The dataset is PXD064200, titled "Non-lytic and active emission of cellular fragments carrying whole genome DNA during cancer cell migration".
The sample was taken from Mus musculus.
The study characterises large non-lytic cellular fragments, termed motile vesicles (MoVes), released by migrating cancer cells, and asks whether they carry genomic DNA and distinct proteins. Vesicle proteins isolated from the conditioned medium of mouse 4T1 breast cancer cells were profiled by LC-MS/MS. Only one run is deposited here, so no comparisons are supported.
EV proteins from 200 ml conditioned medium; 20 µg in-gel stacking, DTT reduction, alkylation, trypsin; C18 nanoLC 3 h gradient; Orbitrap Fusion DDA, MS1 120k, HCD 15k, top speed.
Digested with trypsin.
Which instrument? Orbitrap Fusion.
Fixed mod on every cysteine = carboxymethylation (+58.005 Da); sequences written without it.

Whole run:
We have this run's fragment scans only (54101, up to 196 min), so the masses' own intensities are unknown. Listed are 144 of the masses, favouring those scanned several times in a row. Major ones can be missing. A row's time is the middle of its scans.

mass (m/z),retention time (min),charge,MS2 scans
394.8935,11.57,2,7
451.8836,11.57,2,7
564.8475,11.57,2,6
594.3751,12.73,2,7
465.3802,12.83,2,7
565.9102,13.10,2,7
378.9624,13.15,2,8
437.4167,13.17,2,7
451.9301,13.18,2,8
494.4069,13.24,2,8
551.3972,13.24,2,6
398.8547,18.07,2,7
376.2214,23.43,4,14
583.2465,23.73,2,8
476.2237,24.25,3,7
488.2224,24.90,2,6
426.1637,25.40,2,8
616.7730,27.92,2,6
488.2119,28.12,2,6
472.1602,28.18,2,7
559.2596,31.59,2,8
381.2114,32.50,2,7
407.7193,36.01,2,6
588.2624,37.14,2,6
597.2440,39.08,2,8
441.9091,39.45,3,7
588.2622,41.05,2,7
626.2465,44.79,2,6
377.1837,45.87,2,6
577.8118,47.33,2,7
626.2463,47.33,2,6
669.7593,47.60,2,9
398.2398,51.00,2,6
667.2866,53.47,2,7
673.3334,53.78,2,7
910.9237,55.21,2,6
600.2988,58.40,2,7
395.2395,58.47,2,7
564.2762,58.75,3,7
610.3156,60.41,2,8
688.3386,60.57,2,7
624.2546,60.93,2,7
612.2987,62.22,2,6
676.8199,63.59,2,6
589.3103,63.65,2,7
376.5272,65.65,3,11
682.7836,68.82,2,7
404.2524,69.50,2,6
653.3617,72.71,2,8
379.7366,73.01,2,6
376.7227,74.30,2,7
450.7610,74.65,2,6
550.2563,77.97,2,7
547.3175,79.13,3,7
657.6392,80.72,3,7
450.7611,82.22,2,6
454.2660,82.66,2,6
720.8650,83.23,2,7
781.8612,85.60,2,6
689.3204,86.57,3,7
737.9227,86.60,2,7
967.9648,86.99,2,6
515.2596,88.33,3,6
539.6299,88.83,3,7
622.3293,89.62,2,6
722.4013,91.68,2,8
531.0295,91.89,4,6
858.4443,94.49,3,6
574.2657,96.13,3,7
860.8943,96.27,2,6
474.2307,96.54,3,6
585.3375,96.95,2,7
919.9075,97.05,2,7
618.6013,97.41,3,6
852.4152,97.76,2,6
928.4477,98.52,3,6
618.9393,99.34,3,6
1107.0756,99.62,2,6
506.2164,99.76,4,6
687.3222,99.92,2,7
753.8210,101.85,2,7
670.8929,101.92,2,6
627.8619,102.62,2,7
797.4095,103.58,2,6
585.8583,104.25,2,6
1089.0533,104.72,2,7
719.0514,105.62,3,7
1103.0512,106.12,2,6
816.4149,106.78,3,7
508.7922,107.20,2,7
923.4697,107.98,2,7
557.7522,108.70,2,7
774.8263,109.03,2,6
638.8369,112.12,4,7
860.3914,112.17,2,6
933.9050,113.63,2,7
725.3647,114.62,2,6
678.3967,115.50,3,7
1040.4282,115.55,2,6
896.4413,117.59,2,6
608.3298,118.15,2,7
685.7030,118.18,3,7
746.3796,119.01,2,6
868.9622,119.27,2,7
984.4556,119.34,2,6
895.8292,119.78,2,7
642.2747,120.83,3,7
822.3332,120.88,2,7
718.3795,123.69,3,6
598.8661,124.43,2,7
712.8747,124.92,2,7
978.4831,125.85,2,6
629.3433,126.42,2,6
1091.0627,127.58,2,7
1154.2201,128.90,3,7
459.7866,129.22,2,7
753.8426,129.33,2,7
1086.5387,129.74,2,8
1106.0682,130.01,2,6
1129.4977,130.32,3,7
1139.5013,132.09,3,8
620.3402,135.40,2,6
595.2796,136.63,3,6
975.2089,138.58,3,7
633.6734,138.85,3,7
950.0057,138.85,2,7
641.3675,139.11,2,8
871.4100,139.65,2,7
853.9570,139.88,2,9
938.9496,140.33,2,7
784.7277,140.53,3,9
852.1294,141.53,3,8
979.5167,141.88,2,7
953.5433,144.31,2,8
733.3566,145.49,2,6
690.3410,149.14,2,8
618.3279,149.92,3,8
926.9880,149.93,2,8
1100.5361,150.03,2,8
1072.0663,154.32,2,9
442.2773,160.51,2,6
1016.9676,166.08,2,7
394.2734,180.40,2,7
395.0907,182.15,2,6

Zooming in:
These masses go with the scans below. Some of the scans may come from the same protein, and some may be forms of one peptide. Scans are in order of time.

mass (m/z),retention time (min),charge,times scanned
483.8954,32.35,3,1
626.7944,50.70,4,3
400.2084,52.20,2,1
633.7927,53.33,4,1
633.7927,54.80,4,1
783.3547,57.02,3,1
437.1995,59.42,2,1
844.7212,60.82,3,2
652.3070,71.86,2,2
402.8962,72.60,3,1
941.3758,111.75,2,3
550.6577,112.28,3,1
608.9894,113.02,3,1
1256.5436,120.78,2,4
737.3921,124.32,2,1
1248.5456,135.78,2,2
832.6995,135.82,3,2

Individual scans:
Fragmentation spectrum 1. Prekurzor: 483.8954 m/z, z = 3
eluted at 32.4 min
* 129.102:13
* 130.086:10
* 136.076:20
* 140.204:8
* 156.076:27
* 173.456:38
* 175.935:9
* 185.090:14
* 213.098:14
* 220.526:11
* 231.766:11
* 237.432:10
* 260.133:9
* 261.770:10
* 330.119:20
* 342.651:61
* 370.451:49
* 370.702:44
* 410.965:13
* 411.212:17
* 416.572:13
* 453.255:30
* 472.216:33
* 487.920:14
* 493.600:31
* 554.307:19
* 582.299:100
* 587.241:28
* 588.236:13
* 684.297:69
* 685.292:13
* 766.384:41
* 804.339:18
ID: RPGAAEPSPDGTTGH
Reliability: 99%
Protein: Fibronectin (Fn1, P11276)
Peak identities: 156.076 = y1; 213.098 = y2; 472.216 = y5; 587.241 = y6; 684.297 = y7; 342.651 = y7 2+; 453.255 = b5; 582.299 = b6; 766.384 = b8; 554.307 = a6; 185.090 = int. PS

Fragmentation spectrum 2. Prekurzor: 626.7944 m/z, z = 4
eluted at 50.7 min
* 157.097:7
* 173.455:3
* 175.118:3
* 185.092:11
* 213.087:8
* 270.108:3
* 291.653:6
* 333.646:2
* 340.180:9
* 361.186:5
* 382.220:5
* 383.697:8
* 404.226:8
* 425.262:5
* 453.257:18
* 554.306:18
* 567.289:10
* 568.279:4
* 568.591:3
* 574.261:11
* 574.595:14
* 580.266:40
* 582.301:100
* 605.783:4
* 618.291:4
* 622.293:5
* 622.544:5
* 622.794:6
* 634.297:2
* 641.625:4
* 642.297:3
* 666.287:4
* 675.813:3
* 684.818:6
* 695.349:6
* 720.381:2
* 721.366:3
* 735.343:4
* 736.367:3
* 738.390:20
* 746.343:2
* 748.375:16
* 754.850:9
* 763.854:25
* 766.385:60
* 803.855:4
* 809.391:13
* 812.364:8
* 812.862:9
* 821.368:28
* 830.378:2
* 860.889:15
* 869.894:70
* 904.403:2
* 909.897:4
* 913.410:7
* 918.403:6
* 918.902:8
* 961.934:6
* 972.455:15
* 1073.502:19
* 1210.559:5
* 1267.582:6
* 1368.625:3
Relative to scan 1, this peptide measures about 1054.48 Da heavier. The peaks in common include scan 1's b5, b6 and b8. Moved by the same mass, divided by the ion's charge: scan 1's y1 to 1210.559 (y9 here), y2 to 1267.582 (y10 here), y7 2+ to 869.894 (y15 2+ here).
ID: RPGAAEPSPDGTTGHTYNQYTQR
Reliability: 99%
Protein: Fibronectin (Fn1, P11276)
Peak identities: 175.118 = y1; 404.226 = y3; 567.289 = y4; 695.349 = y5; 809.391 = y6; 972.455 = y7; 1073.502 = y8; 1210.559 = y9; 605.783 = y9 2+; 1267.582 = y10; 634.297 = y10 2+; 1368.625 = y11; 684.818 = y11 2+; 735.343 = y12 2+; 763.854 = y13 2+; 821.368 = y14 2+; 869.894 = y15 2+; 580.266 = y15 3+; 913.410 = y16 2+; 961.934 = y17 2+; 641.625 = y17 3+; 382.220 = b4; 453.257 = b5; 582.301 = b6; 291.653 = b6 2+; 340.180 = b7 2+; 766.385 = b8; 383.697 = b8 2+; 675.813 = y11-H2O 2+; 754.850 = y13-H2O 2+; 812.364 = y14-H2O 2+; 812.862 = y14-NH3 2+; 860.889 = y15-H2O 2+; 904.403 = y16-H2O 2+; 748.375 = b8-H2O; 425.262 = a5; 554.306 = a6; 738.390 = a8; 622.293 = p-H2O 4+; 622.544 = p-NH3 4+; 157.097 = int. PS-CO; 185.092 = int. PS; 213.087 = int. PD; 270.108 = int. PDG; 622.794 = p-NH3 4+ 13C

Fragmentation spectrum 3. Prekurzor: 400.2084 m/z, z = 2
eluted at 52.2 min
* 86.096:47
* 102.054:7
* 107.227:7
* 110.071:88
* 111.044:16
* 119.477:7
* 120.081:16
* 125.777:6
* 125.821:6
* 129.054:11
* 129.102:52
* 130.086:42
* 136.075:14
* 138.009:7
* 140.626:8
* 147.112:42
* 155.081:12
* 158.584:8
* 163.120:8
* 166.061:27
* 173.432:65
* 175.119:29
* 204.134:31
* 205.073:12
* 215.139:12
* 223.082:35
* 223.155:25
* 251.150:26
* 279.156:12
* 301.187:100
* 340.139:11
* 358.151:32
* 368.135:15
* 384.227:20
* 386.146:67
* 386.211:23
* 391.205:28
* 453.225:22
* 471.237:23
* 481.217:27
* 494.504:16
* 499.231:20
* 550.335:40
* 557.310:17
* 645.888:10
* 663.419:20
ID: (fo)-HGYIPGK
Reliability: 85%
Protein: Coronin-1C (Coro1c, Q9WUM4)
Peak identities: 147.112 = y1; 204.134 = y2; 301.187 = y3; 166.061 = b1; 223.082 = b2; 386.146 = b3; 499.231 = b4; 129.102 = y1-H2O; 130.086 = y1-NH3; 205.073 = b2-H2O; 368.135 = b3-H2O; 481.217 = b4-H2O; 358.151 = a3; 471.237 = a4; 391.205 = p-H2O 2+; 155.081 = int. PG; 86.096 = imm(L/I); 110.071 = imm(H); 136.075 = imm(Y)

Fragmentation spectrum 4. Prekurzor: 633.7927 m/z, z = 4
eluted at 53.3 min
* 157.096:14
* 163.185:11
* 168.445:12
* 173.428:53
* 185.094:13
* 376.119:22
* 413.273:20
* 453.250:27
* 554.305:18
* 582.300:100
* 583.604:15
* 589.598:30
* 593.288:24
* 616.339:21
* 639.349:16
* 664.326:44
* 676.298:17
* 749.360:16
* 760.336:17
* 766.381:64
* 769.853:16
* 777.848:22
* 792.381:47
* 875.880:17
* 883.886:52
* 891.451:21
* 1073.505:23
ID: RPGAAEPSPDGT(fo)TGHTYNQYTQR
Reliability: 15%
Could also be: RPGAAEPSPDGTT(fo)GHTYNQYTQR 15%
These differ only in where the modification sits.
Protein: Fibronectin (Fn1, P11276), if the peptide is right
Peak identities (top candidate): 1073.505 = y8; 777.848 = y13 2+; 883.886 = y15 2+; 589.598 = y15 3+; 760.336 = y21 3+; 453.250 = b5; 582.300 = b6; 766.381 = b8; 676.298 = y11-NH3 2+; 749.360 = b8-NH3; 554.305 = a6; 157.096 = int. PS-CO; 185.094 = int. PS

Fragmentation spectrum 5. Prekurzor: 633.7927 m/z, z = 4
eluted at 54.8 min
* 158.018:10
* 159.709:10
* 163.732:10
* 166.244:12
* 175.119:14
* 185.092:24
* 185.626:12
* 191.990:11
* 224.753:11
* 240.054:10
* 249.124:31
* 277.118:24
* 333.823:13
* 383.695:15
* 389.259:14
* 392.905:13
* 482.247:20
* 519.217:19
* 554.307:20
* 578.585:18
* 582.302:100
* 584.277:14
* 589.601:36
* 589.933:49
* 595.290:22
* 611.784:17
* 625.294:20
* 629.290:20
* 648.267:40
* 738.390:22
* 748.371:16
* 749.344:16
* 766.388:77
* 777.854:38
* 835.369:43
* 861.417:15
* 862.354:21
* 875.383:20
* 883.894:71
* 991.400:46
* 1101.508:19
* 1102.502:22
ID: RPGAAEPSPDGTTGHTYNQYT(fo)QR
Reliability: 35%
Protein: Fibronectin (Fn1, P11276), if the peptide is right
Peak identities: 175.119 = y1; 595.290 = y4; 1101.508 = y8; 749.344 = y12 2+; 777.854 = y13 2+; 835.369 = y14 2+; 883.894 = y15 2+; 589.601 = y15 3+; 582.302 = b6; 766.388 = b8; 383.695 = b8 2+; 875.383 = y15-NH3 2+; 1102.502 = y20-H2O 2+; 748.371 = b8-H2O; 554.307 = a6; 738.390 = a8; 629.290 = p-H2O 4+; 185.092 = int. PS; 589.933 = y15 3+ 13C

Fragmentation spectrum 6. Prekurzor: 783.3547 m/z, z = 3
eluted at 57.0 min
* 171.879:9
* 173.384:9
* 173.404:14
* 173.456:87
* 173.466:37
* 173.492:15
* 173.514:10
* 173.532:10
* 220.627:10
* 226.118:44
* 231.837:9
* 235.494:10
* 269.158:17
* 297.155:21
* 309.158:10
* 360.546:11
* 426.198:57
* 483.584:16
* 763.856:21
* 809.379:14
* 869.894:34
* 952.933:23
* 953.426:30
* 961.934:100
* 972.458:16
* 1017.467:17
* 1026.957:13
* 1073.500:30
Relative to scan 2, the neutral mass is about 156.11 Da lighter. Recurring here: that scan's y7, y8, y13 2+, y15 2+ and y17 2+. Moved by the same mass: scan 2's b4 to 226.118 (b3 here), b5 to 297.155 (b4 here), b6 to 426.198 (b5 here).
ID: PGAAEPSPDGTTGHTYNQYTQR
Reliability: 90%
Protein: Fibronectin (Fn1, P11276)
Peak identities: 972.458 = y7; 1073.500 = y8; 763.856 = y13 2+; 869.894 = y15 2+; 961.934 = y17 2+; 226.118 = b3; 297.155 = b4; 426.198 = b5; 952.933 = y17-H2O 2+; 953.426 = y17-NH3 2+; 269.158 = a4

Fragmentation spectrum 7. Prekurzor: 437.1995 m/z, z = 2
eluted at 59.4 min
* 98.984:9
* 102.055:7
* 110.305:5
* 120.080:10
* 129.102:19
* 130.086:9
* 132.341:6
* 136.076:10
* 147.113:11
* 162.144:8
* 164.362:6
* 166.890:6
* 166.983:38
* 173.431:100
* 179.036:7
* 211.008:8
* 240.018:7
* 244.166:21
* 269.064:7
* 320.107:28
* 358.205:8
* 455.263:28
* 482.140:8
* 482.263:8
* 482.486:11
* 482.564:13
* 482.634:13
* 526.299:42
ID: CWAPNPK
Reliability: 99%
Protein: Inactive tyrosine-protein kinase 7 (Ptk7, Q8BKG3)
Peak identities: 147.113 = y1; 244.166 = y2; 358.205 = y3; 455.263 = y4; 526.299 = y5; 129.102 = y1-H2O; 130.086 = y1-NH3; 320.107 = a2

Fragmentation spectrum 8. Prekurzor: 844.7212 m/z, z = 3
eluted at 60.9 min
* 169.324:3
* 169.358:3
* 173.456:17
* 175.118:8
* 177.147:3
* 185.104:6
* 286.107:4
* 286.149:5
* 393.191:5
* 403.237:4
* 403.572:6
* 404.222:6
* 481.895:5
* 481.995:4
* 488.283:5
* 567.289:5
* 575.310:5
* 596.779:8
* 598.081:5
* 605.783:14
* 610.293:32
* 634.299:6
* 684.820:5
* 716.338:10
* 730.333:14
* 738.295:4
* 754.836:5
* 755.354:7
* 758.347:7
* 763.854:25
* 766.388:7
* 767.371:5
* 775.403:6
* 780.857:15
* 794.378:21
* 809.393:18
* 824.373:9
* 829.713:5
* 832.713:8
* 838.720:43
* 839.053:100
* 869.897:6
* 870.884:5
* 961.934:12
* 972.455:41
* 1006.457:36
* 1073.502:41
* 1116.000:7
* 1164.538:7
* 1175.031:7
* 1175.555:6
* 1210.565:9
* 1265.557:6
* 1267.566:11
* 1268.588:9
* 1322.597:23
Against scan 2, the neutral mass is about 27.99 Da heavier. Recurring here: that scan's y9, y9 2+, y10, y10 2+, y11 2+, y13 2+, y15 2+ and y17 2+. Moved by the same mass: that scan's b6 to 610.293, b8 to 794.378.
ID: (fo)-RPGAAEPSPDGTTGHTYNQYTQR
Reliability: 75%
Protein: Fibronectin (Fn1, P11276), if the peptide is right
Peak identities: 175.118 = y1; 404.222 = y3; 567.289 = y4; 809.393 = y6; 972.455 = y7; 1073.502 = y8; 1210.565 = y9; 605.783 = y9 2+; 1267.566 = y10; 634.299 = y10 2+; 684.820 = y11 2+; 763.854 = y13 2+; 869.897 = y15 2+; 961.934 = y17 2+; 185.104 = b1; 610.293 = b6; 794.378 = b8; 1006.457 = b10; 1164.538 = b12; 1265.557 = b13; 1322.597 = b14; 730.333 = b15 2+; 780.857 = b16 2+; 286.149 = y2-NH3; 596.779 = y9-H2O 2+; 754.836 = y13-H2O 2+; 393.191 = b4-NH3; 766.388 = a8; 838.720 = p-H2O 3+; 839.053 = p-NH3 3+

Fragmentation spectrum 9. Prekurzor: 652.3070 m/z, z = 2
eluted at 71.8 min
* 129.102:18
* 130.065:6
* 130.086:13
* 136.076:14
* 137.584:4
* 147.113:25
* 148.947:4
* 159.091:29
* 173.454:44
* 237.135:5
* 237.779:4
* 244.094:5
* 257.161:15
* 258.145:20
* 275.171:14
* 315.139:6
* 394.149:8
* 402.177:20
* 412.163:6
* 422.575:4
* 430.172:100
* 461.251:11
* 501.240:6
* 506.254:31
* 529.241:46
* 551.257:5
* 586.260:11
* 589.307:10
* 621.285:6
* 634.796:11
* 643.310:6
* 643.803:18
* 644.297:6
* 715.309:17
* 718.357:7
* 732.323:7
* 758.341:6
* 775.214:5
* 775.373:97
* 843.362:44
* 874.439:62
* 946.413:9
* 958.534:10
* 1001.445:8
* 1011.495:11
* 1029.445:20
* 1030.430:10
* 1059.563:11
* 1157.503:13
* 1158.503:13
ID: (fo)-TYHVGEQWQK
Reliability: 80%
Could also be: T(fo)YHVGEQWQK 5%
These differ only in where the modification sits.
Protein: Fibronectin (Fn1, P11276)
Peak identities (top candidate): 147.113 = y1; 275.171 = y2; 461.251 = y3; 589.307 = y4; 718.357 = y5; 775.373 = y6; 874.439 = y7; 1011.495 = y8; 506.254 = y8 2+; 430.172 = b3; 529.241 = b4; 586.260 = b5; 715.309 = b6; 843.362 = b7; 1029.445 = b8; 1157.503 = b9; 129.102 = y1-H2O; 130.086 = y1-NH3; 257.161 = y2-H2O; 258.145 = y2-NH3; 758.341 = y6-NH3; 412.163 = b3-H2O; 402.177 = a3; 1001.445 = a8; 237.135 = int. HV; 136.076 = imm(Y); 159.091 = imm(W); 1158.503 = b9 13C

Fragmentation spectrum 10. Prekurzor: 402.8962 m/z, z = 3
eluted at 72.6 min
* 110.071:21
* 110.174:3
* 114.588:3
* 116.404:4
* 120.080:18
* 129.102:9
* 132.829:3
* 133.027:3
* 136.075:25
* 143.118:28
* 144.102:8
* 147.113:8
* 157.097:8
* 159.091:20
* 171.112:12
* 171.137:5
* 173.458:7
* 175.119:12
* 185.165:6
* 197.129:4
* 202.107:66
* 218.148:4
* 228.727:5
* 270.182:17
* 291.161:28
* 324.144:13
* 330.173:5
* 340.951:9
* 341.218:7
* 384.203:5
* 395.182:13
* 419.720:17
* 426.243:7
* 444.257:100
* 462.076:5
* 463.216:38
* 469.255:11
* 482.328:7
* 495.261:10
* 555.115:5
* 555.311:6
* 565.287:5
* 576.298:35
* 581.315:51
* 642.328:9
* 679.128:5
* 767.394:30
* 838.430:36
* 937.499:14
ID: VGIVAWHPTAR
Reliability: 99%
Protein: Coronin-1C (Coro1c, Q9WUM4)
Peak identities: 175.119 = y1; 444.257 = y4; 581.315 = y5; 291.161 = y5 2+; 767.394 = y6; 384.203 = y6 2+; 838.430 = y7; 419.720 = y7 2+; 937.499 = y8; 469.255 = y8 2+; 157.097 = b2; 270.182 = b3; 426.243 = y4-H2O; 129.102 = a2; 143.118 = int. GI-CO; 171.112 = int. GI; 324.144 = int. WH; 341.218 = int. GIVA; 395.182 = int. AWH; 110.071 = imm(H); 159.091 = imm(W)

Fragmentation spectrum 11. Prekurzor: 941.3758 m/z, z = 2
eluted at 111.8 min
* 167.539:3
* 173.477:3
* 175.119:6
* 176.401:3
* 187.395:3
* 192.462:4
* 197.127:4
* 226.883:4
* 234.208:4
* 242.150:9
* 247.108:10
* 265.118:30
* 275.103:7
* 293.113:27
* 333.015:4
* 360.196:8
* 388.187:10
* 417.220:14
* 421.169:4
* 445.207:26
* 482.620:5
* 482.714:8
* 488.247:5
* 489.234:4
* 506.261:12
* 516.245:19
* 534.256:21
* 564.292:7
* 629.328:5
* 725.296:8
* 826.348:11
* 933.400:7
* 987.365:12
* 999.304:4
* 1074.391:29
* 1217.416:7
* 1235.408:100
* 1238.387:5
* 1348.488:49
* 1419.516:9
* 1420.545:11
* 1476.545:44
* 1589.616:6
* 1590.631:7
ID: EYLGAICSCTCFGGQR
Reliability: 99%
Protein: Fibronectin (Fn1, P11276)
Peak identities: 175.119 = y1; 360.196 = y3; 417.220 = y4; 564.292 = y5; 725.296 = y6; 826.348 = y7; 987.365 = y8; 1074.391 = y9; 1235.408 = y10; 1348.488 = y11; 1419.516 = y12; 1476.545 = y13; 1589.616 = y14; 293.113 = b2; 534.256 = b5; 1217.416 = y10-H2O; 275.103 = b2-H2O; 388.187 = b3-H2O; 445.207 = b4-H2O; 516.245 = b5-H2O; 629.328 = b6-H2O; 265.118 = a2; 506.261 = a5; 242.150 = int. LGA; 1590.631 = y14 13C

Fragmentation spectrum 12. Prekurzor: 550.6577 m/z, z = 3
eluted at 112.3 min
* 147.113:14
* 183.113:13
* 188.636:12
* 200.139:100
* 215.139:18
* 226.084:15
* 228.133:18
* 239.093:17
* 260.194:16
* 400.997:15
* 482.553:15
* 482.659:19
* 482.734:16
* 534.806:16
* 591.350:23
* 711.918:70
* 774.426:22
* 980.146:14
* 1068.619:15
ID: NILQLHDLTTGALLK
Reliability: 90%
Protein: Prolyl endopeptidase (Prep, Q9QUR6)
Peak identities: 147.113 = y1; 260.194 = y2; 1068.619 = y10; 534.806 = y10 2+; 591.350 = y11 2+; 711.918 = y13 2+; 228.133 = b2; 200.139 = a2; 215.139 = int. LT

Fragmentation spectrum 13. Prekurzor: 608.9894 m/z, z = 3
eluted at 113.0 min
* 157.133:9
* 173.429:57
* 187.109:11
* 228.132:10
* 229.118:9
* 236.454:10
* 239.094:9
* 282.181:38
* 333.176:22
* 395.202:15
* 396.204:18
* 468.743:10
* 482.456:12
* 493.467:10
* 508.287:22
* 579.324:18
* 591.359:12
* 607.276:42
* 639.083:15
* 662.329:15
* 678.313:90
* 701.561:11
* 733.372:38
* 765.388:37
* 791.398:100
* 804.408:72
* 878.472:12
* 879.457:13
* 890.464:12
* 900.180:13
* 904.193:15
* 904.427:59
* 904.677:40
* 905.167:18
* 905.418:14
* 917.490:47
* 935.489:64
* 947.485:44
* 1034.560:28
ID: VSHALAEGLGVIACIGEK
Reliability: 99%
Protein: Triosephosphate isomerase (Tpi1, P17751)
Peak identities: 333.176 = y3; 607.276 = y5; 678.313 = y6; 791.398 = y7; 396.204 = y7 2+; 890.464 = y8; 947.485 = y9; 187.109 = b2; 395.202 = b4; 508.287 = b5; 579.324 = b6; 765.388 = b8; 878.472 = b9; 935.489 = b10; 1034.560 = b11; 917.490 = b10-H2O; 228.132 = int. GLG

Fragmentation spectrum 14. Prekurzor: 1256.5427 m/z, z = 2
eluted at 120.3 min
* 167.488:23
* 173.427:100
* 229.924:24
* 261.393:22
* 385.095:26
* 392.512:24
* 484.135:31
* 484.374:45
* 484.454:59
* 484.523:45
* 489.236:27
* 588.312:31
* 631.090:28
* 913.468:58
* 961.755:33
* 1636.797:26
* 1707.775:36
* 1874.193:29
ID: TNTNVNCPIECFM(ox)PLDVQADR
Reliability: 60%
Protein: Fibronectin (Fn1, P11276), if the peptide is right
Peak identities: 489.236 = y4; 588.312 = y5; 913.468 = y8; 1707.775 = y14

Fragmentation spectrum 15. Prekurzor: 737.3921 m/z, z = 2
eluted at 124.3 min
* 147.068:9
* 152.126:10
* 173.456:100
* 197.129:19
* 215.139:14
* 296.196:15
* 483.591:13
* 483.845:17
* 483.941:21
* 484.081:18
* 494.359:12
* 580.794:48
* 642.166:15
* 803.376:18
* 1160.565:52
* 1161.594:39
ID: ITVPFLEQCPIR
Reliability: 90%
Protein: Prolyl endopeptidase (Prep, Q9QUR6)
Peak identities: 803.376 = y6; 1160.565 = y9; 580.794 = y9 2+; 215.139 = b2; 197.129 = b2-H2O; 296.196 = b3-H2O

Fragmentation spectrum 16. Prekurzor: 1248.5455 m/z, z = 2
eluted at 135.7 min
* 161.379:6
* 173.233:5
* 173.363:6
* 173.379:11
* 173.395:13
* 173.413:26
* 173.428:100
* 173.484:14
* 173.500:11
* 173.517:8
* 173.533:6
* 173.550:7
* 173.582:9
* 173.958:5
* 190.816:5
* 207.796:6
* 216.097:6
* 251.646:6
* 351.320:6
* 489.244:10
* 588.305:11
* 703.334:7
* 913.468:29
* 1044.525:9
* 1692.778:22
ID: TNTNVNCPIECFMPLDVQADR
Reliability: 90%
Protein: Fibronectin (Fn1, P11276)
Peak identities: 489.244 = y4; 588.305 = y5; 703.334 = y6; 913.468 = y8; 1044.525 = y9; 216.097 = b2

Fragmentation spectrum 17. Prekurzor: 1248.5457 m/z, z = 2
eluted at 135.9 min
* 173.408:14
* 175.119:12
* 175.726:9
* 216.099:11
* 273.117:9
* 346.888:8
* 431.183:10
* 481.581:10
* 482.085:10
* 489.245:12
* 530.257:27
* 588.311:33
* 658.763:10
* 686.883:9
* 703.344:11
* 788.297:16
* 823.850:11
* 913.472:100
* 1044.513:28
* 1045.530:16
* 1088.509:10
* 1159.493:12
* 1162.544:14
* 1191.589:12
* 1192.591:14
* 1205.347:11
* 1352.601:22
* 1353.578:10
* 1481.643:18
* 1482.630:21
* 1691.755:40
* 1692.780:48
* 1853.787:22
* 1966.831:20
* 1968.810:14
The same precursor as scan 16 and at about the same time. Recurring here: that scan's b2, y4, y5, y6, y8 and y9.
ID: TNTNVNCPIECFMPLDVQADR
Reliability: 99%
Protein: Fibronectin (Fn1, P11276)
Peak identities: 175.119 = y1; 489.245 = y4; 588.311 = y5; 703.344 = y6; 913.472 = y8; 1044.513 = y9; 1191.589 = y10; 1352.601 = y11; 1481.643 = y12; 1691.755 = y14; 1966.831 = y16; 216.099 = b2; 431.183 = b4; 530.257 = b5; 273.117 = y2-NH3; 788.297 = b7-NH3; 1192.591 = y10 13C

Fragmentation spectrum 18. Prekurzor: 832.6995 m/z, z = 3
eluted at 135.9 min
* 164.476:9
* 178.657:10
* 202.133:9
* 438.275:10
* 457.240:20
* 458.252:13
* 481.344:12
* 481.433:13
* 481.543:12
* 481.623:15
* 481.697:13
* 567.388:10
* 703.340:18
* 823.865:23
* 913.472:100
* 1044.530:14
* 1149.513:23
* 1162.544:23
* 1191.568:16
Same neutral mass as scan 17, at another charge and at about the same time. Shared peaks include that scan's y6, y8, y9 and y10.
ID: TNTNVNCPIECFMPLDVQADR
Reliability: 60%
Protein: Fibronectin (Fn1, P11276), if the peptide is right
Peak identities: 703.340 = y6; 913.472 = y8; 457.240 = y8 2+; 1044.530 = y9; 1191.568 = y10

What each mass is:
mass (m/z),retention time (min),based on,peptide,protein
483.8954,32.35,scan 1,RPGAAEPSPDGTTGH,Fn1
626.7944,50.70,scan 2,RPGAAEPSPDGTTGHTYNQYTQR,Fn1
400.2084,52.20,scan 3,(fo)-HGYIPGK,Coro1c
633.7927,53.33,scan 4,RPGAAEPSPDGT(fo)TGHTYNQYTQR (only a guess),"Fn1, if the peptide is right"
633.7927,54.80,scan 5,RPGAAEPSPDGTTGHTYNQYT(fo)QR (only a guess),"Fn1, if the peptide is right"
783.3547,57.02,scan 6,PGAAEPSPDGTTGHTYNQYTQR,Fn1
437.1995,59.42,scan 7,CWAPNPK,Ptk7
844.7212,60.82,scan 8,(fo)-RPGAAEPSPDGTTGHTYNQYTQR (uncertain),"Fn1, if the peptide is right"
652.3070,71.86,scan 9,(fo)-TYHVGEQWQK (site uncertain),Fn1
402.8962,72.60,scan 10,VGIVAWHPTAR,Coro1c
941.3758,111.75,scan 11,EYLGAICSCTCFGGQR,Fn1
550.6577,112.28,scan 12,NILQLHDLTTGALLK,Prep
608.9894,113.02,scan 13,VSHALAEGLGVIACIGEK,Tpi1
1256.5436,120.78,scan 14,TNTNVNCPIECFM(ox)PLDVQADR (uncertain),"Fn1, if the peptide is right"
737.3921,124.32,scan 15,ITVPFLEQCPIR,Prep
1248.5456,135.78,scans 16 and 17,TNTNVNCPIECFMPLDVQADR,Fn1
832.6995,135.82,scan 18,TNTNVNCPIECFMPLDVQADR (uncertain),"Fn1, if the peptide is right"

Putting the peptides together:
- Scans 1, 2, 6, 9, 11, 16 and 17: 6 peptides of Fibronectin (Fn1, P11276). These scans cover residues 2391-2416, 2425-2447 and 2452-2472 of its 2477 residues. Scans 4, 5, 8, 14 and 18 may belong here too.
- Scans 3 and 10: 2 peptides of Coronin-1C (Coro1c, Q9WUM4). These scans cover residues 133-143 and 392-398 of its 474 residues.
- Scans 12 and 15: 2 peptides of Prolyl endopeptidase (Prep, Q9QUR6). These scans cover residues 49-60 and 359-373 of its 710 residues.